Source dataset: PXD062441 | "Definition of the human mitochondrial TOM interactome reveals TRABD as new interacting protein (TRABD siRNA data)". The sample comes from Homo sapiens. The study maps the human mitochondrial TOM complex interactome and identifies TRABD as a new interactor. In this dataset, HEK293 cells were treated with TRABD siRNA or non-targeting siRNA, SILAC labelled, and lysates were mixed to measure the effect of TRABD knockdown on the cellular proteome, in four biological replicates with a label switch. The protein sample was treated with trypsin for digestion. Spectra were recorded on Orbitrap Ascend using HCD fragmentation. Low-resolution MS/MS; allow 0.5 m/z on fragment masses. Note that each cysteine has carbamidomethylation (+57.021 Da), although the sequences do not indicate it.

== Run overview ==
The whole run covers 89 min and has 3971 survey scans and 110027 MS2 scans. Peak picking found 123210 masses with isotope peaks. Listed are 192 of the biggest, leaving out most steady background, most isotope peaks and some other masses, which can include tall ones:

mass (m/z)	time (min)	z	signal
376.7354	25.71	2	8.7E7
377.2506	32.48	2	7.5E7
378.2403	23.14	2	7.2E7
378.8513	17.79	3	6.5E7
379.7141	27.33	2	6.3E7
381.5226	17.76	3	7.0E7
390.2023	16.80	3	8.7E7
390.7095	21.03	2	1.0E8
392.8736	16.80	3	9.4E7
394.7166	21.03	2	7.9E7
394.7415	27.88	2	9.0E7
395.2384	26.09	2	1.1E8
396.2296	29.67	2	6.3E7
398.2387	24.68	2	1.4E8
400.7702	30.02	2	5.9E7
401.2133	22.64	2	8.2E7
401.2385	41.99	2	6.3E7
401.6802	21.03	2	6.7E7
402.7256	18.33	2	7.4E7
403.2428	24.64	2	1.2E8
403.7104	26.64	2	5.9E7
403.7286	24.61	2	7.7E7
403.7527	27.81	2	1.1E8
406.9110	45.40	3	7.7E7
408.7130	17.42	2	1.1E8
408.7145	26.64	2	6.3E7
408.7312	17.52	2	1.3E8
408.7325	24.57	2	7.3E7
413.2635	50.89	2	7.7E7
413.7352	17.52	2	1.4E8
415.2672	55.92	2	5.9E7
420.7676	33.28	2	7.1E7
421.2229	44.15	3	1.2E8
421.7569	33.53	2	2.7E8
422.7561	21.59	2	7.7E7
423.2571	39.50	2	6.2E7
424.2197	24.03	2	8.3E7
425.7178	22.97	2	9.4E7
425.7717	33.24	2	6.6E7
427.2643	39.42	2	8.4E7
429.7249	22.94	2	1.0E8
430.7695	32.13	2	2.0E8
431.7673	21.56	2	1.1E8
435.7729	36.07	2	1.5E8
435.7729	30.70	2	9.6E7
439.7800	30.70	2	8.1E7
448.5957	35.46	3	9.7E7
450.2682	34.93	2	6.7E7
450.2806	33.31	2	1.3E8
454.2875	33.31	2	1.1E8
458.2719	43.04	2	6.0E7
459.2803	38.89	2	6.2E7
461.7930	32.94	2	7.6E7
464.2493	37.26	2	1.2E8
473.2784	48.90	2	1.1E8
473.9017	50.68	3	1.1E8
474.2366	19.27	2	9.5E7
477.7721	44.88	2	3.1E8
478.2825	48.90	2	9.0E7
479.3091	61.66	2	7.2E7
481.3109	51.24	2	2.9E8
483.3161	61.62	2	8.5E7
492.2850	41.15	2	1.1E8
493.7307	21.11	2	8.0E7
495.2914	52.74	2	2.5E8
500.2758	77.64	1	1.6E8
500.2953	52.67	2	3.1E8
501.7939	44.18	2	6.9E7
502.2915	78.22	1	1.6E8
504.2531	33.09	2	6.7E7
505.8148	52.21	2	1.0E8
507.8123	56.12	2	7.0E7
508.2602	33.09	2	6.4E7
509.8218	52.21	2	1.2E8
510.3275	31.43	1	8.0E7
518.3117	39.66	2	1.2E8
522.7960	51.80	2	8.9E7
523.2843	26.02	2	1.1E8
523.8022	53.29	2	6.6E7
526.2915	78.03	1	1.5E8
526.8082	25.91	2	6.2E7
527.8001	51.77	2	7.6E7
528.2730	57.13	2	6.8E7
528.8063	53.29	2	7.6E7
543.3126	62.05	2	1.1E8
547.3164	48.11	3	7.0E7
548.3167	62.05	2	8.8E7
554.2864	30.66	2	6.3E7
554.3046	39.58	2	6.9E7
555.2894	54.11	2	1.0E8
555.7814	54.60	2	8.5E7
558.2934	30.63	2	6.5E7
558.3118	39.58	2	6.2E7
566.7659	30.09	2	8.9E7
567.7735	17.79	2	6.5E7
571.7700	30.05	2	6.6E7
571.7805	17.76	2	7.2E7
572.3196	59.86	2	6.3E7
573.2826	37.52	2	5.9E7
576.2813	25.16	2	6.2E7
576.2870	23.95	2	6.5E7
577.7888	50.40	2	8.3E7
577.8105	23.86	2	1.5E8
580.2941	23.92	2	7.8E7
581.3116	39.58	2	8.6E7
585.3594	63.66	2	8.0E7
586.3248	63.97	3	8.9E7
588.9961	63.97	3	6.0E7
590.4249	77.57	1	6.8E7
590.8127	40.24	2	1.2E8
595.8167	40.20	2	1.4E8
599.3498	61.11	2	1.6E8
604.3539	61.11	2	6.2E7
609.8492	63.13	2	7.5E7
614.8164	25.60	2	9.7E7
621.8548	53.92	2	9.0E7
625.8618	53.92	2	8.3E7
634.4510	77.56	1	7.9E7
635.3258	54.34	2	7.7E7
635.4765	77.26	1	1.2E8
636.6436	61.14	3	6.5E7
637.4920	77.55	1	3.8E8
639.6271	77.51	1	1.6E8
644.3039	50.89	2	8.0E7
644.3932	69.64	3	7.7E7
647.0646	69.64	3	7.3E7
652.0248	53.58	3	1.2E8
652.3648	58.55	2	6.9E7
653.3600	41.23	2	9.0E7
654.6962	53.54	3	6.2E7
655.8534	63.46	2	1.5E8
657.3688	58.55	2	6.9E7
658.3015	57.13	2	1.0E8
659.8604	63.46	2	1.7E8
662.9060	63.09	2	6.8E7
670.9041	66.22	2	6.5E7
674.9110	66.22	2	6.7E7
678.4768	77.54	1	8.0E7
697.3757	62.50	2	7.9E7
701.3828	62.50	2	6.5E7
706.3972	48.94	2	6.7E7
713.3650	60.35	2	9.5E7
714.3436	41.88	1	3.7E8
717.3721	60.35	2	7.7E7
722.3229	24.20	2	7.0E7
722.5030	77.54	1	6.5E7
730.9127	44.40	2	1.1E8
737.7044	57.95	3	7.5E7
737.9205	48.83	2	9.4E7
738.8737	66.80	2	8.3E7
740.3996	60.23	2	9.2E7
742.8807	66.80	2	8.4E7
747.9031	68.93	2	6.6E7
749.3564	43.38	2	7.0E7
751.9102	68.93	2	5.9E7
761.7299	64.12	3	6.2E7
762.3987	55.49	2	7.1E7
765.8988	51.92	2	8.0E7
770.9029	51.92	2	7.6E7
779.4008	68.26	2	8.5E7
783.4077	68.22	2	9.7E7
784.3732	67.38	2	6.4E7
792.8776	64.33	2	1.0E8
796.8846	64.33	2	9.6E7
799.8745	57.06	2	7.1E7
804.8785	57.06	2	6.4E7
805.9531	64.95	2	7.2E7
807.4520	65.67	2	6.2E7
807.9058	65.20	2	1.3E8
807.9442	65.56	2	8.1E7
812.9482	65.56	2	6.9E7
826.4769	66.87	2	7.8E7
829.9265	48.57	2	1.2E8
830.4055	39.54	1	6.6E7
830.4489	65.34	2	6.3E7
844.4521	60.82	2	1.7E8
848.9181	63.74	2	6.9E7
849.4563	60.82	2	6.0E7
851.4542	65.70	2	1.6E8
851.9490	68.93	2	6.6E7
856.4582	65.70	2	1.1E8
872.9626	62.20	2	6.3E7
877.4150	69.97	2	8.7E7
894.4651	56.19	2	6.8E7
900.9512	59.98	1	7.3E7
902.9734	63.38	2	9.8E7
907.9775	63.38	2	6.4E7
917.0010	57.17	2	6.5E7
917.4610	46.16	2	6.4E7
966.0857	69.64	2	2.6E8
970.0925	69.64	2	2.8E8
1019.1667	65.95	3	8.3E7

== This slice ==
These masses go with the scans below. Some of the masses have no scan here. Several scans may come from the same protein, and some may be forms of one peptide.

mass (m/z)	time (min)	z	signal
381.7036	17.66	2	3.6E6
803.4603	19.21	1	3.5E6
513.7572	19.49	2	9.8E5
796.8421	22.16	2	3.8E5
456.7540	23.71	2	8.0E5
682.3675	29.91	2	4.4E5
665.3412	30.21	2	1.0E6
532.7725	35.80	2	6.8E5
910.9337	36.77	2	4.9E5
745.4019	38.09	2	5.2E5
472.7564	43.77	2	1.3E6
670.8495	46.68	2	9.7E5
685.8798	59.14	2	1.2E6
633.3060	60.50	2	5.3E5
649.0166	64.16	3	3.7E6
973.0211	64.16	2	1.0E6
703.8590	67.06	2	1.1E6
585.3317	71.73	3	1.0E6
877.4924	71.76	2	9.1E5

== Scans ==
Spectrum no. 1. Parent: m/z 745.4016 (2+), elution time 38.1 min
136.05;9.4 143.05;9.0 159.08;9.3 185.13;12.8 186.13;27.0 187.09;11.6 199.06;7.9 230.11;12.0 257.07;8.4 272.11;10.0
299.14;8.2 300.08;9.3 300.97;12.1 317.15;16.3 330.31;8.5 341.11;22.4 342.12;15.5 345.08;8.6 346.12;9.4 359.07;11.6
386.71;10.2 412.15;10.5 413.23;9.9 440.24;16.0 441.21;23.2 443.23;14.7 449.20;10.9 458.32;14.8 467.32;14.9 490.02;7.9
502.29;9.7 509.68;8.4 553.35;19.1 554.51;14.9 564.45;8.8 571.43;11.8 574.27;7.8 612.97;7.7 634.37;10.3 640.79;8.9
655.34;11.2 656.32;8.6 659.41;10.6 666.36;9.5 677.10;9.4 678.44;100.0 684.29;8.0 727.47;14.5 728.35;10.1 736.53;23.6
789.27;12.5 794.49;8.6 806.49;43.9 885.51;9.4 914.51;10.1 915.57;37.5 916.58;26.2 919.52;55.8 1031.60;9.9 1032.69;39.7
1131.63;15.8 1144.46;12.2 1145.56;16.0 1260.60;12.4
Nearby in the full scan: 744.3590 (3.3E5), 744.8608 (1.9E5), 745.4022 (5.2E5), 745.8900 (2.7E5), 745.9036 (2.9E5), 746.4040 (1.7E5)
Fragment annotation: y1+ = 185.13, y4+ = 467.32, y6+ = 678.44, y7+ = 806.49, y8+ = 919.52, y9+ = 1032.69, y10+ = 1131.63, y11+ = 1260.60, b2+ = 230.11, b3+ = 359.07, b4+ = 458.32, b5+ = 571.43, b6+ = 684.29, b3-H2O+ = 341.11, b4-H2O+ = 440.24, b4-NH3+ = 441.21, b5-H2O+ = 553.35, b6-H2O+ = 666.36, b7-H2O+ = 794.49, precursor-H2O++ = 736.53
Candidate: QTEVLLQPNPNAR(+10)
Conf.: almost certain
Protein: Endophilin-B1 (SH3GLB1, Q9Y371)

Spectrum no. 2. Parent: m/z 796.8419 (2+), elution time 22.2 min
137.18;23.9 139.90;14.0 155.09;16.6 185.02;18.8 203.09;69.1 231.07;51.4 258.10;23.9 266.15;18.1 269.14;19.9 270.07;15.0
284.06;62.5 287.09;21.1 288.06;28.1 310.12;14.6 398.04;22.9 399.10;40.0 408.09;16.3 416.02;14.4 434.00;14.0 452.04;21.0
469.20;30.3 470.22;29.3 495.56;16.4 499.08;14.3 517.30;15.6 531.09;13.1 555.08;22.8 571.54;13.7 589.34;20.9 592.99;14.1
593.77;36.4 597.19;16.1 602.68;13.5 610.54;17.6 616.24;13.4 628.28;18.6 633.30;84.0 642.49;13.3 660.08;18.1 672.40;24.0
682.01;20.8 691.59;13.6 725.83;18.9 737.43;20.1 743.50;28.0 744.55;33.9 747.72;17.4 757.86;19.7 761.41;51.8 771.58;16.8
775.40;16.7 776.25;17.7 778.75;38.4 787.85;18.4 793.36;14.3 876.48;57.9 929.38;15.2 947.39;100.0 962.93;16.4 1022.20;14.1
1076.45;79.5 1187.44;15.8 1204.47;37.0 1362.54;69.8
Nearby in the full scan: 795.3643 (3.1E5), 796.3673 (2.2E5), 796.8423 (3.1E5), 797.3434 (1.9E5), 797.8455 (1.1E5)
Fragment annotation: y1+ = 155.09, y2+ = 284.06, y3+ = 399.10, y4+ = 470.22, y5+ = 633.30, y6+ = 761.41, y7+ = 876.48, y8+ = 947.39, y9+ = 1076.45, y10+ = 1204.47, y10++ = 602.68, y12+ = 1362.54, y12++ = 682.01, b2+ = 231.07, b3+ = 288.06, b5+ = 517.30, y1-H2O+ = 137.18, y2-H2O+ = 266.15, y5-NH3+ = 616.24, y8-H2O+ = 929.38, y10-NH3+ = 1187.44, b6-H2O+ = 628.28, a2+ = 203.09, precursor-H2O++ = 787.85
Candidate: TEGTQEADQYADEK(+8)
Conf.: almost certain
Protein: A-kinase anchor protein 12 (AKAP12, Q02952)

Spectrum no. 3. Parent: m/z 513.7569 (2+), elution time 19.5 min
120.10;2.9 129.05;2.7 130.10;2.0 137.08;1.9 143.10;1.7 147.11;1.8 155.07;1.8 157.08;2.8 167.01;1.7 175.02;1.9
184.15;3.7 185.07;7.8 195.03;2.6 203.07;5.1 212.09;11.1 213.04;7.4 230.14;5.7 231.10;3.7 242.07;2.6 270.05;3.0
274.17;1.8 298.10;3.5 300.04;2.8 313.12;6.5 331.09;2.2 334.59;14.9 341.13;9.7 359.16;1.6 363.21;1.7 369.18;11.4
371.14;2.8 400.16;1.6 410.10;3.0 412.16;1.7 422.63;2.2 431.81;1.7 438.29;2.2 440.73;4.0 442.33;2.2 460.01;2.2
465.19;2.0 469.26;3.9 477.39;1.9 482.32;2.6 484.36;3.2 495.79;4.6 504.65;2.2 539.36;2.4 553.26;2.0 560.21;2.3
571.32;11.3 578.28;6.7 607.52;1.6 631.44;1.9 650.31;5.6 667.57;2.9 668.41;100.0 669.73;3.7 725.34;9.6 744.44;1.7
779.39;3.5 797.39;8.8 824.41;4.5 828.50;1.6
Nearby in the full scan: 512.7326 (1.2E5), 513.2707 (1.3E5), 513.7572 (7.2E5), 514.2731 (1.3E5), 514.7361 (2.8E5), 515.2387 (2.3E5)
Fragment annotation: y1+ = 185.07, y2+ = 298.10, y3+ = 369.18, y4+ = 484.36, y5+ = 571.32, y6+ = 668.41, y6++ = 334.59, y7+ = 797.39, b2+ = 129.05, b3+ = 230.14, y6-H2O+ = 650.31, y7-H2O+ = 779.39, b3-H2O+ = 212.09, b4-H2O+ = 341.13, b5-H2O+ = 438.29, b9-H2O+ = 824.41, a4+ = 331.09
Candidate: AGTEPSDAIR(+10)
Conf.: almost certain
Protein: Pachytene checkpoint protein 2 homolog (TRIP13, Q15645)

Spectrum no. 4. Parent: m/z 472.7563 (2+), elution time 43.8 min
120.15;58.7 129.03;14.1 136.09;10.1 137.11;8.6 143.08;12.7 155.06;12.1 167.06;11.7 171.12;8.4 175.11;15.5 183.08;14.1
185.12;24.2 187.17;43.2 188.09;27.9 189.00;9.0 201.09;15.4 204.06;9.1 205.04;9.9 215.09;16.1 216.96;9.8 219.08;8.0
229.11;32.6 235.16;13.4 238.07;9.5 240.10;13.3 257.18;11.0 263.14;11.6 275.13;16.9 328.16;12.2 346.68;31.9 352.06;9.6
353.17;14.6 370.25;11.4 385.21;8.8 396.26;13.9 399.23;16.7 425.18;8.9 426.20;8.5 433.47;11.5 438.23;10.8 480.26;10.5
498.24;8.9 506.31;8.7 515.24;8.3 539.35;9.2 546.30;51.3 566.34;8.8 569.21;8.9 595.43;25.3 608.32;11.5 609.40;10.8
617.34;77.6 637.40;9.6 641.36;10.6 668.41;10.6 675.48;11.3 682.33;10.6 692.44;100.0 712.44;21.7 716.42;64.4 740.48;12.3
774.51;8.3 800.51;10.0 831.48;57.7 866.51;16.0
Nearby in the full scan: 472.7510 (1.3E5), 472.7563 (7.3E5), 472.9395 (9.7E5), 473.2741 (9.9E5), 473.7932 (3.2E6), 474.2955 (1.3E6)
Fragment annotation: y1+ = 185.12, y4+ = 546.30, y5+ = 617.34, y6+ = 716.42, y7+ = 831.48, b2+ = 229.11, b3+ = 328.16, a2+ = 201.09, y3+ or b4+ = 399.23, imm. F = 120.15
Candidate: IDVAFVDR(+10)
Conf.: almost certain
Protein: Pachytene checkpoint protein 2 homolog (TRIP13, Q15645)

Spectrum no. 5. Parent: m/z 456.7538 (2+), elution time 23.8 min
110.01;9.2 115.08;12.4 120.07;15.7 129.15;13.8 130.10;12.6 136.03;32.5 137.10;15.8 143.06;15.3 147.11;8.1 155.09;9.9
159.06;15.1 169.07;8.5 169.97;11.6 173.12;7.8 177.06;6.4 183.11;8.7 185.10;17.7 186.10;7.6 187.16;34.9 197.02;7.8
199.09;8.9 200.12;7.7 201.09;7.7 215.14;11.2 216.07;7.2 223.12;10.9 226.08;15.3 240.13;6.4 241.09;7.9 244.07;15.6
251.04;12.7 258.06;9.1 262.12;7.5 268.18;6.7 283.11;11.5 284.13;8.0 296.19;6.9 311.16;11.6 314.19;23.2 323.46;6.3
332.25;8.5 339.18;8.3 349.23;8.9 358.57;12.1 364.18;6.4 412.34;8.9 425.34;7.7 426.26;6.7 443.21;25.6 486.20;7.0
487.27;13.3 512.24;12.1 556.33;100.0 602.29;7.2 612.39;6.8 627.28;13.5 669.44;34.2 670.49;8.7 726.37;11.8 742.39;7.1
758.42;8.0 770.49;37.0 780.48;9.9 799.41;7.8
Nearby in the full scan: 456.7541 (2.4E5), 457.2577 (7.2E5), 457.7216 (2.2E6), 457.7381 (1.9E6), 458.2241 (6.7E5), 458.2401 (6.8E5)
Fragment annotation: y1+ = 185.10, y2+ = 314.19, y3+ = 443.21, y4+ = 556.33, y5+ = 669.44, y6+ = 770.49, b2+ = 143.06, b3+ = 244.07, y2-H2O+ = 296.19, b3-H2O+ = 226.08, b4-H2O+ = 339.18, a2+ = 115.08, y5+ 13C = 670.49
Candidate: AATIIEER(+10)
Conf.: almost certain
Protein: A-kinase anchor protein 12 (AKAP12, Q02952)

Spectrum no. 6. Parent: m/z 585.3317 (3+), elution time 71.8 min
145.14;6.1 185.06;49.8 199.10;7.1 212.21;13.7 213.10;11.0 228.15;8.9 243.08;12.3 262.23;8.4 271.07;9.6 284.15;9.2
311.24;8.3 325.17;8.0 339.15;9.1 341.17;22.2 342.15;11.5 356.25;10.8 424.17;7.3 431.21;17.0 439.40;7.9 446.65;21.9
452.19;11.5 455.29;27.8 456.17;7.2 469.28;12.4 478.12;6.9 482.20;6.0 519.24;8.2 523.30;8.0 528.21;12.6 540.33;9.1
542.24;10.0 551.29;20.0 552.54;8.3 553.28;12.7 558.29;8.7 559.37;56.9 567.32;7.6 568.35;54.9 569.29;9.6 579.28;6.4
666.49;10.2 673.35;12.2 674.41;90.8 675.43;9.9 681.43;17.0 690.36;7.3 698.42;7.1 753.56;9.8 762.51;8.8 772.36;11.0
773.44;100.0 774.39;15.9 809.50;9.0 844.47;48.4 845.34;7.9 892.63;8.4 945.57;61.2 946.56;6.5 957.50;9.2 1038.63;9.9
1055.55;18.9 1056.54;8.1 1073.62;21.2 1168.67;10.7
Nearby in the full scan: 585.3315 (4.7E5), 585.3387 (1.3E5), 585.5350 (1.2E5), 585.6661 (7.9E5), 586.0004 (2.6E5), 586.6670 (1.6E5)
Fragment annotation: y1+ = 185.06, y2+ = 284.15, y3+ = 431.21, y4+ = 559.37, y5+ = 674.41, y6+ = 773.44, y7+ = 844.47, y8+ = 945.57, y9+ = 1073.62, b3+ = 341.17, b4+ = 455.29, b5+ = 568.35, b6+ = 681.43, b7+ = 809.50, y4-NH3+ = 542.24, y12-H2O++ = 698.42, b5-NH3+ = 551.29, b9-H2O++ = 482.20, b4+ 13C = 456.17, b5+ 13C = 569.29, y5+ 13C = 675.43, y6+ 13C = 774.39, y7+ 13C = 845.34, y8+ 13C = 946.56
Candidate: LVQNIIQTAVDQFVR(+10)
Conf.: almost certain
Protein: A-kinase anchor protein 12 (AKAP12, Q02952)

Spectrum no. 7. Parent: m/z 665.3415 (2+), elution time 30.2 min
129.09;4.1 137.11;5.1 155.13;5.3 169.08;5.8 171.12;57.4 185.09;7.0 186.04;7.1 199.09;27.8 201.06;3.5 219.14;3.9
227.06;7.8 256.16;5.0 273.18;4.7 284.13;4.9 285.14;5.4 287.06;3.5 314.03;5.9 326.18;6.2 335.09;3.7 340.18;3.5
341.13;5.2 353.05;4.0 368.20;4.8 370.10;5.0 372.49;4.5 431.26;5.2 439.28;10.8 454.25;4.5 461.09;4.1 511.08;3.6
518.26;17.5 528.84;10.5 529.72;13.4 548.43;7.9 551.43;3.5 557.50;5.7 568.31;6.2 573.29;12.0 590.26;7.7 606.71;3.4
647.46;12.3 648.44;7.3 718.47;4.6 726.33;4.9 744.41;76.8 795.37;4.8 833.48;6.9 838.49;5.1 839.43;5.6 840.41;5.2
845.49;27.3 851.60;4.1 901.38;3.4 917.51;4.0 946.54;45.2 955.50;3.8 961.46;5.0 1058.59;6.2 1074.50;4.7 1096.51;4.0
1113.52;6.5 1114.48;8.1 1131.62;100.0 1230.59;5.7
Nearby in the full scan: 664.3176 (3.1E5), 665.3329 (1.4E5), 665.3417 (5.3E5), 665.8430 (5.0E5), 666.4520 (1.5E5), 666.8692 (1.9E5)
Fragment annotation: y1+ = 155.13, y2+ = 284.13, y3+ = 431.26, y4+ = 518.26, y5+ = 647.46, y6+ = 744.41, y7+ = 845.49, y8+ = 946.54, y9+ = 1074.50, y10+ = 1131.62, y11+ = 1230.59, b2+ = 199.09, b3+ = 256.16, y1-H2O+ = 137.11, y6-H2O+ = 726.33, y9-H2O++ = 528.84, y10-H2O+ = 1113.52, y10-NH3+ = 1114.48, b6-H2O+ = 568.31, b8-NH3+ = 795.37, a2+ = 171.12
Candidate: VVGQTTPESFEK(+8)
Conf.: almost certain
Protein: A-kinase anchor protein 12 (AKAP12, Q02952)

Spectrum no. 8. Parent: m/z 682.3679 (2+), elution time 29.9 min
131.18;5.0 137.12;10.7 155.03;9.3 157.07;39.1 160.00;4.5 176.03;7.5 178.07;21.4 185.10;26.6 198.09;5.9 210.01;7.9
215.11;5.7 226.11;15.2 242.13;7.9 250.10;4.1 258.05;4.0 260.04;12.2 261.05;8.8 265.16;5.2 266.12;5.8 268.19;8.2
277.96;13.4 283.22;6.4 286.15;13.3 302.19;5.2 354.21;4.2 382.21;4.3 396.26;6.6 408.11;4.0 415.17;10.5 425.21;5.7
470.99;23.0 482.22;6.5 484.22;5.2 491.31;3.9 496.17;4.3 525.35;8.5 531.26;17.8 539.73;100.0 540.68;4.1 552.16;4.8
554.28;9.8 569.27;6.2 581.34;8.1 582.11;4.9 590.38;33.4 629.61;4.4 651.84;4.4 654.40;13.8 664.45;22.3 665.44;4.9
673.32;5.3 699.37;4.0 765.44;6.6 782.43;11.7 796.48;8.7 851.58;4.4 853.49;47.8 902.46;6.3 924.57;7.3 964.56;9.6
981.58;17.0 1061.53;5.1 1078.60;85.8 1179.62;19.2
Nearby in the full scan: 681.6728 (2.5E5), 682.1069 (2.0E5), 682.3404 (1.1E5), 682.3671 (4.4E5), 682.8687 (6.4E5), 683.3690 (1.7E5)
Fragment annotation: y1+ = 155.03, y2+ = 283.22, y3+ = 396.26, y4+ = 525.35, y5+ = 654.40, y6+ = 782.43, y7+ = 853.49, y8+ = 981.58, y8++ = 491.31, y9+ = 1078.60, y9++ = 539.73, y10+ = 1179.62, y10++ = 590.38, b2+ = 185.10, b3+ = 286.15, y1-H2O+ = 137.12, y2-H2O+ = 265.16, y2-NH3+ = 266.12, y6-NH3+ = 765.44, y8-NH3+ = 964.56, y9-NH3+ = 1061.53, y10-H2O++ = 581.34, b3-H2O+ = 268.19, a2+ = 157.07
Candidate: AITPQAQEELQK(+8)
Conf.: almost certain
Protein: A-kinase anchor protein 12 (AKAP12, Q02952)

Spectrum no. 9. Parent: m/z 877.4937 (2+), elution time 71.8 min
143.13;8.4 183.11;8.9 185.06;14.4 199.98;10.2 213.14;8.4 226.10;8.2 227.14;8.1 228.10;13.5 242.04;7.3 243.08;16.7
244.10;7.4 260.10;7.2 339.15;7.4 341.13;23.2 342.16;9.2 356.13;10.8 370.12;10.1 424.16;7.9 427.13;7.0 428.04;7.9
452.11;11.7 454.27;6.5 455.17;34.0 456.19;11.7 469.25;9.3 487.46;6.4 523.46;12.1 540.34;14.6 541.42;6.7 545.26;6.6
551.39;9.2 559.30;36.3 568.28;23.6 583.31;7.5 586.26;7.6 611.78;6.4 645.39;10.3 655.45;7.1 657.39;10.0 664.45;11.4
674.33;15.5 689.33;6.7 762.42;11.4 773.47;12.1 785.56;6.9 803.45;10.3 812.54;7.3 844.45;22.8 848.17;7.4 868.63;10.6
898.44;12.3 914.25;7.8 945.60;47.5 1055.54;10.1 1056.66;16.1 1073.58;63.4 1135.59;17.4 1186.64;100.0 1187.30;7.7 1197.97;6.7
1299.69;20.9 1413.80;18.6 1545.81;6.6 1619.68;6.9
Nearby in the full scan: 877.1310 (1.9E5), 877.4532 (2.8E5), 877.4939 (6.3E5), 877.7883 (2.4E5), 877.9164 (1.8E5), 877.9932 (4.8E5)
The same neutral mass as scan 6, at another charge and at about the same time. Recurring here: scan 6's b5+, y1+, y4+, y5+, y6+, y7+, y8+ and y9+.
Fragment annotation: y1+ = 185.06, y4+ = 559.30, y5+ = 674.33, y6+ = 773.47, y7+ = 844.45, y8+ = 945.60, y9+ = 1073.58, y10+ = 1186.64, y11+ = 1299.69, y12+ = 1413.80, b2+ = 213.14, b3+ = 341.13, b4+ = 455.17, b5+ = 568.28, y5-NH3+ = 657.39, y9-H2O+ = 1055.54, y13-H2O++ = 762.42, b5-NH3+ = 551.39, b6-NH3+ = 664.45, a4+ = 427.13, a5+ = 540.34, precursor-H2O++ = 868.63, b4+ 13C = 456.19
Candidate: LVQNIIQTAVDQFVR(+10)
Conf.: almost certain
Protein: A-kinase anchor protein 12 (AKAP12, Q02952)

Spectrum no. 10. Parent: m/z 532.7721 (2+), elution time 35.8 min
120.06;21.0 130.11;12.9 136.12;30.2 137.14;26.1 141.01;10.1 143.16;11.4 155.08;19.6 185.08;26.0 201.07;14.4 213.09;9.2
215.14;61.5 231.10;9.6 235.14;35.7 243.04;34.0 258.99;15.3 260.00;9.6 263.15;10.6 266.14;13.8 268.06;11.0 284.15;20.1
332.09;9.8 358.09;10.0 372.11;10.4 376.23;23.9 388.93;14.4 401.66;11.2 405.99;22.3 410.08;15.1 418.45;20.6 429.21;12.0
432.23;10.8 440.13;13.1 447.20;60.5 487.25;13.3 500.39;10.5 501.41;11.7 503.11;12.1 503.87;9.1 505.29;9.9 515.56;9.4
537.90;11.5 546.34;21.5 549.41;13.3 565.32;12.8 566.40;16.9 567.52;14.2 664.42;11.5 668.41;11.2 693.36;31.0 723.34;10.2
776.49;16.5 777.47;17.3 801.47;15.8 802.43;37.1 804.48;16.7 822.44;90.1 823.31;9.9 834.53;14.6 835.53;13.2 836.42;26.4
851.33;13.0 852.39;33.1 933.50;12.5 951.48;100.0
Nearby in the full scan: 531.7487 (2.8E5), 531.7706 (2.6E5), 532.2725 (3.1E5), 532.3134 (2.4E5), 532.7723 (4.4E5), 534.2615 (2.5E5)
Fragment annotation: y1+ = 155.08, y2+ = 284.15, y3+ = 447.20, y4+ = 546.34, y5+ = 693.36, y6+ = 822.44, y7+ = 951.48, b2+ = 243.04, b3+ = 372.11, y2-H2O+ = 266.14, y3-H2O+ = 429.21, a2+ = 215.14, imm. F = 120.06, imm. Y = 136.12, y6+ 13C = 823.31
Candidate: IEEFVYEK(+8)
Conf.: almost certain
Protein: Endophilin-B1 (SH3GLB1, Q9Y371)

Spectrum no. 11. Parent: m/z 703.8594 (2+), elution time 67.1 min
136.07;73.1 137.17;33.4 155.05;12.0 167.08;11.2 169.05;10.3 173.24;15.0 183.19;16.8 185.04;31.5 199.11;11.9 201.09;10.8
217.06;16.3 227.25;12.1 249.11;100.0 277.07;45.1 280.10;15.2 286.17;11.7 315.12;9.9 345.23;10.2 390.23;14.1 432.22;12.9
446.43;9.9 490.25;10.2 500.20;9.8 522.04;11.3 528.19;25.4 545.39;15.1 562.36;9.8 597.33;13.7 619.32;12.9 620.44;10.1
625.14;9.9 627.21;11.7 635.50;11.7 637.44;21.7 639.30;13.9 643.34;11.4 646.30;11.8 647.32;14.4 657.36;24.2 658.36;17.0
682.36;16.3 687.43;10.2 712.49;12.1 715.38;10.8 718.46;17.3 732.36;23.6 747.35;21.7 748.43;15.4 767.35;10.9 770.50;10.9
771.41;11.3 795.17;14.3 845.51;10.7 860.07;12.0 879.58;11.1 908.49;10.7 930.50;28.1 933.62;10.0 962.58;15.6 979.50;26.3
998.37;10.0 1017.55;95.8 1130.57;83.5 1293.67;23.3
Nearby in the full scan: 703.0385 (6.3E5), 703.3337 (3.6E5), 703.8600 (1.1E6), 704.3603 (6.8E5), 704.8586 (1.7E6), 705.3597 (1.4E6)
Fragment annotation: y1+ = 155.05, y2+ = 286.17, y4+ = 528.19, y5+ = 657.36, y6+ = 770.50, y7+ = 930.50, y8+ = 1017.55, y9+ = 1130.57, y10+ = 1293.67, y10++ = 647.32, b2+ = 277.07, b3+ = 390.23, b5+ = 637.44, b7+ = 879.58, b5-H2O+ = 619.32, b6-H2O+ = 732.36, a2+ = 249.11, imm. Y = 136.07
Candidate: IYLSCLEELMK(+8)
Conf.: almost certain
Protein: Pachytene checkpoint protein 2 homolog (TRIP13, Q15645)

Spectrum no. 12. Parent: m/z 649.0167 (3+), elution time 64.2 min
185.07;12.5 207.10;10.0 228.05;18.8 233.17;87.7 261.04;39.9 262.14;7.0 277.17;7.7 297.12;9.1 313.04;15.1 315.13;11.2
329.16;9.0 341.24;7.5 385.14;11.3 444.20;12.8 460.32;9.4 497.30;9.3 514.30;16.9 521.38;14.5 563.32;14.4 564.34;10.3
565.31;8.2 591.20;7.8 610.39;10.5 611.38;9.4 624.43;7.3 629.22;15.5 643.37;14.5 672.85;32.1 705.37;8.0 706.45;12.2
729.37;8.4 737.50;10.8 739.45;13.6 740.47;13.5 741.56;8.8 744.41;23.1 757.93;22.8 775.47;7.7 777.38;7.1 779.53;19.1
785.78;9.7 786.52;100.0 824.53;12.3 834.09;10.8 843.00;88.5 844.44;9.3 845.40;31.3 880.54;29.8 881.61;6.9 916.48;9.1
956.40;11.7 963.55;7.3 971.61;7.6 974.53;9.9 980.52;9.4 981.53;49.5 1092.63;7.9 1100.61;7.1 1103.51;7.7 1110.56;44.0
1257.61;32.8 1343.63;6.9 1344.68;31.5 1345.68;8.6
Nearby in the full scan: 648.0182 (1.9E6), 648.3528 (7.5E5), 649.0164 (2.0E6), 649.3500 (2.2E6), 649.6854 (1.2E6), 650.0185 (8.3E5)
Fragment annotation: y1+ = 185.07, y3+ = 385.14, y4+ = 514.30, y5+ = 643.37, y6+ = 744.41, y7+ = 845.40, y8+ = 974.53, b6+ = 624.43, b7+ = 737.50, b8+ = 824.53, b9+ = 971.61, b10+ = 1100.61, y4-NH3+ = 497.30, y9-H2O+ = 1103.51, b2-NH3+ = 233.17
Candidate: K(+8)LFIGGLSFETTEESLR(+10)
Conf.: almost certain
Protein: Heterogeneous nuclear ribonucleoproteins A2/B1 (HNRNPA2B1, P22626)

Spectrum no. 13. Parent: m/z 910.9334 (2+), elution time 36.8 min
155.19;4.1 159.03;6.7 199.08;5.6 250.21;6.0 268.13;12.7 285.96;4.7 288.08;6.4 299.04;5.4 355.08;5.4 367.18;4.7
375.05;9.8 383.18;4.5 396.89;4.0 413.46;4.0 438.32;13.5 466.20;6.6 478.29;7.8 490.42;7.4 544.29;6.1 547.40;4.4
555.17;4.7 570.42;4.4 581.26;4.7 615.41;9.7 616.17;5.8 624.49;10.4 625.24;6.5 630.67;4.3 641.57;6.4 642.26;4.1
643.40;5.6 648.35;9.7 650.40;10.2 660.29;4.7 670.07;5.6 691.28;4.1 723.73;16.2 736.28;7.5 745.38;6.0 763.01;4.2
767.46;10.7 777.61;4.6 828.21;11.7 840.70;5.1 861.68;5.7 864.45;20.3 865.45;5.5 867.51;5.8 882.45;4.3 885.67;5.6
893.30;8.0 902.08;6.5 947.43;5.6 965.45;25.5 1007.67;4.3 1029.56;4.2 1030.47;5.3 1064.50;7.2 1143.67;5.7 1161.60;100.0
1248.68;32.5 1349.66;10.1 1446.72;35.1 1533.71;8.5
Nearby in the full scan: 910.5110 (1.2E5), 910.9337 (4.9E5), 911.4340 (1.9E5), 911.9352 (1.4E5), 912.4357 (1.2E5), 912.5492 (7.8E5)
Fragment annotation: y1+ = 155.19, y5+ = 547.40, y6+ = 648.35, y8+ = 864.45, y9+ = 965.45, y10+ = 1064.50, y11+ = 1161.60, y11++ = 581.26, y12+ = 1248.68, y13+ = 1349.66, y14+ = 1446.72, y14++ = 723.73, y15+ = 1533.71, y15++ = 767.46, y17++ = 867.51, b2+ = 159.03, b3+ = 288.08, b4+ = 375.05, b7+ = 660.29, y9-H2O+ = 947.43, y11-H2O+ = 1143.67, b6-H2O+ = 555.17, b7-H2O+ = 642.26, precursor-H2O++ = 902.08, y8+ 13C = 865.45
Candidate: SAESPTSPVTSETGSTFK(+8)
Conf.: almost certain
Protein: A-kinase anchor protein 12 (AKAP12, Q02952)

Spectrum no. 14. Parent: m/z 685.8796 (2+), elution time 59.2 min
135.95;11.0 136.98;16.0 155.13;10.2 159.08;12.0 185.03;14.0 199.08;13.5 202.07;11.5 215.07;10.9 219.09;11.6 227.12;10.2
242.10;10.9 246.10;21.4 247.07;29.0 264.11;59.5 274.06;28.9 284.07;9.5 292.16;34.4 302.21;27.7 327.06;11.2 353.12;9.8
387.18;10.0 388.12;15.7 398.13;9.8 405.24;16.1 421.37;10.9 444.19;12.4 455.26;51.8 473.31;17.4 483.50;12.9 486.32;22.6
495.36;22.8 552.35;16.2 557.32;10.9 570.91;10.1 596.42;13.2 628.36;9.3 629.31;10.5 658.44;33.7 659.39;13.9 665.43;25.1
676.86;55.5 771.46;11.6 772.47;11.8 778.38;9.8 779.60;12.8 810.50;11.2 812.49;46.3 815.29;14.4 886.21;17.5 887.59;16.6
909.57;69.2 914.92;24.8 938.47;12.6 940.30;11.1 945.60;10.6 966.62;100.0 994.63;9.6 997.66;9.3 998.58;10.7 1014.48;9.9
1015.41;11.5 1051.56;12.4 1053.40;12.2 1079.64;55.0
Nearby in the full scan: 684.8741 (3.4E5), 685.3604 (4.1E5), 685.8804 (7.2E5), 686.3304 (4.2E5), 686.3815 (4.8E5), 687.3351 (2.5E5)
Fragment annotation: y1+ = 155.13, y2+ = 302.21, y4+ = 486.32, y5+ = 557.32, y6+ = 628.36, y8+ = 812.49, y9+ = 909.57, y9++ = 455.26, y10+ = 966.62, y11+ = 1079.64, b2+ = 292.16, b3+ = 405.24, b2-H2O+ = 274.06, b3-H2O+ = 387.18, b3-NH3+ = 388.12, b4-H2O+ = 444.19, b10-H2O+ = 938.47, b11-H2O+ = 1051.56, a2+ = 264.11, precursor-H2O++ = 676.86, imm. Y = 135.95
Candidate: QYIGPPSAAAIFK(+8)
Conf.: almost certain
Protein: Pachytene checkpoint protein 2 homolog (TRIP13, Q15645)

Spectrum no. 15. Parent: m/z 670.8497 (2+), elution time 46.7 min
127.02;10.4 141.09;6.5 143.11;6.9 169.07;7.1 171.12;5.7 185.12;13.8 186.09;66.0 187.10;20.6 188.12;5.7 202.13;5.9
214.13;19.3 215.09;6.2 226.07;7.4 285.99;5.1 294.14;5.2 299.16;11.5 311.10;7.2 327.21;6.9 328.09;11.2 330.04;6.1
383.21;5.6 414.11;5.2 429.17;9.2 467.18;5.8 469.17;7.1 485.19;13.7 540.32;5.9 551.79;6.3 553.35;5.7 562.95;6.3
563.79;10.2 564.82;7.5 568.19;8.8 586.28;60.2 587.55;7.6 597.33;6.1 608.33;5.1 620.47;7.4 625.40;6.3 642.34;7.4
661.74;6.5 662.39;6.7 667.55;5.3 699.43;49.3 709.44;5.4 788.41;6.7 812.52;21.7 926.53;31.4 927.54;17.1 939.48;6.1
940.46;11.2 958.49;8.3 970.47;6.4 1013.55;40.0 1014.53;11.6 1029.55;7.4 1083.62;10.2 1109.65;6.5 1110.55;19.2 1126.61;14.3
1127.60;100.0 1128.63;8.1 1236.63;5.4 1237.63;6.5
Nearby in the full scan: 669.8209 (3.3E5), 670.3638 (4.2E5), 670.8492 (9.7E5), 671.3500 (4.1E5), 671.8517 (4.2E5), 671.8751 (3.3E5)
Fragment annotation: y1+ = 185.12, y2+ = 299.16, y3+ = 485.19, y4+ = 586.28, y5+ = 699.43, y6+ = 812.52, y7+ = 926.53, y8+ = 1013.55, y9+ = 1127.60, b2+ = 214.13, b3+ = 328.09, b6+ = 642.34, y3-H2O+ = 467.18, y9-H2O+ = 1109.65, y9-NH3+ = 1110.55, b3-NH3+ = 311.10, b6-NH3+ = 625.40, a2+ = 186.09, y7+ 13C = 927.54, y8+ 13C = 1014.53, y9+ 13C = 1128.63
Candidate: NVNSNLITWNR(+10)
Conf.: almost certain
Protein: Pachytene checkpoint protein 2 homolog (TRIP13, Q15645)

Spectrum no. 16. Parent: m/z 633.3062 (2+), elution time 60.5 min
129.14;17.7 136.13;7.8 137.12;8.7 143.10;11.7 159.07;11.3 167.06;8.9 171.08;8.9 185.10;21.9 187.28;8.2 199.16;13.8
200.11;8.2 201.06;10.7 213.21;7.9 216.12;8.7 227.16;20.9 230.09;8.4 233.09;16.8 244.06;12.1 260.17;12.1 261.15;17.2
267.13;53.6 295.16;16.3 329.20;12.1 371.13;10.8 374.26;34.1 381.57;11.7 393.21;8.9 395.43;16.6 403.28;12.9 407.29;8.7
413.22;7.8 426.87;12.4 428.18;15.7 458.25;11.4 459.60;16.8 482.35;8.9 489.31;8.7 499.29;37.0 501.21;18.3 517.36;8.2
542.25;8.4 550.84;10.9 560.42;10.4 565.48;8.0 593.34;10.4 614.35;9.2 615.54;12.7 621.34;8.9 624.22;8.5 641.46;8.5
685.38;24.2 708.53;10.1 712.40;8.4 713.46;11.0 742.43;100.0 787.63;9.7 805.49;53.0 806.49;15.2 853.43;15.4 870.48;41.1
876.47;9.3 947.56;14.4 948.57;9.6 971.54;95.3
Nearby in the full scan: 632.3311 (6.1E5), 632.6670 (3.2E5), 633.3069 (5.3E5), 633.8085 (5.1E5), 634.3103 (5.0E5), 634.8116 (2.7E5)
Fragment annotation: y1+ = 185.10, y2+ = 371.13, y3+ = 428.18, y4+ = 499.29, y5+ = 685.38, y6+ = 742.43, y7+ = 870.48, y8+ = 971.54, b2+ = 295.16, y7-NH3+ = 853.43, a2+ = 267.13, precursor-H2O++ = 624.22, imm. W = 159.07
Candidate: FFTQGWAGWR(+10)
Conf.: almost certain
Protein: A-kinase anchor protein 12 (AKAP12, Q02952)

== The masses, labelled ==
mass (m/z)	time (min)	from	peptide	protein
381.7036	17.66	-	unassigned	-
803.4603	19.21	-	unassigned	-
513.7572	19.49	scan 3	AGTEPSDAIR(+10)	TRIP13
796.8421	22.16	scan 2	TEGTQEADQYADEK(+8)	AKAP12
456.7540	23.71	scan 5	AATIIEER(+10)	AKAP12
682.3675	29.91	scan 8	AITPQAQEELQK(+8)	AKAP12
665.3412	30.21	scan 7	VVGQTTPESFEK(+8)	AKAP12
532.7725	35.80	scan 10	IEEFVYEK(+8)	SH3GLB1
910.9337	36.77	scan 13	SAESPTSPVTSETGSTFK(+8)	AKAP12
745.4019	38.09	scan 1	QTEVLLQPNPNAR(+10)	SH3GLB1
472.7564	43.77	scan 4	IDVAFVDR(+10)	TRIP13
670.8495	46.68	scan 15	NVNSNLITWNR(+10)	TRIP13
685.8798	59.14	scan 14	QYIGPPSAAAIFK(+8)	TRIP13
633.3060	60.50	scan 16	FFTQGWAGWR(+10)	AKAP12
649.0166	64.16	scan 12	K(+8)LFIGGLSFETTEESLR(+10)	HNRNPA2B1
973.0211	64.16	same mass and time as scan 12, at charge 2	K(+8)LFIGGLSFETTEESLR(+10)	HNRNPA2B1
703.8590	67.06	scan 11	IYLSCLEELMK(+8)	TRIP13
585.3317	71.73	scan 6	LVQNIIQTAVDQFVR(+10)	AKAP12
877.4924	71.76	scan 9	LVQNIIQTAVDQFVR(+10)	AKAP12

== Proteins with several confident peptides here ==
- Scans 1 and 10: 2 peptides of Endophilin-B1 (SH3GLB1, Q9Y371). These scans cover residues 62-82 of its 365 residues.
- Scans 2, 5, 6, 7, 8, 9, 13 and 16: 7 peptides of A-kinase anchor protein 12 (AKAP12, Q02952). These scans cover residues 280-297, 299-308, 902-909, 1111-1122, 1261-1274, 1549-1563 and 1758-1769 of its 1782 residues.
- Scans 3, 4, 11, 14 and 15: 5 peptides of Pachytene checkpoint protein 2 homolog (TRIP13, Q15645). These scans cover residues 163-173, 266-275, 305-312 and 317-340 of its 432 residues.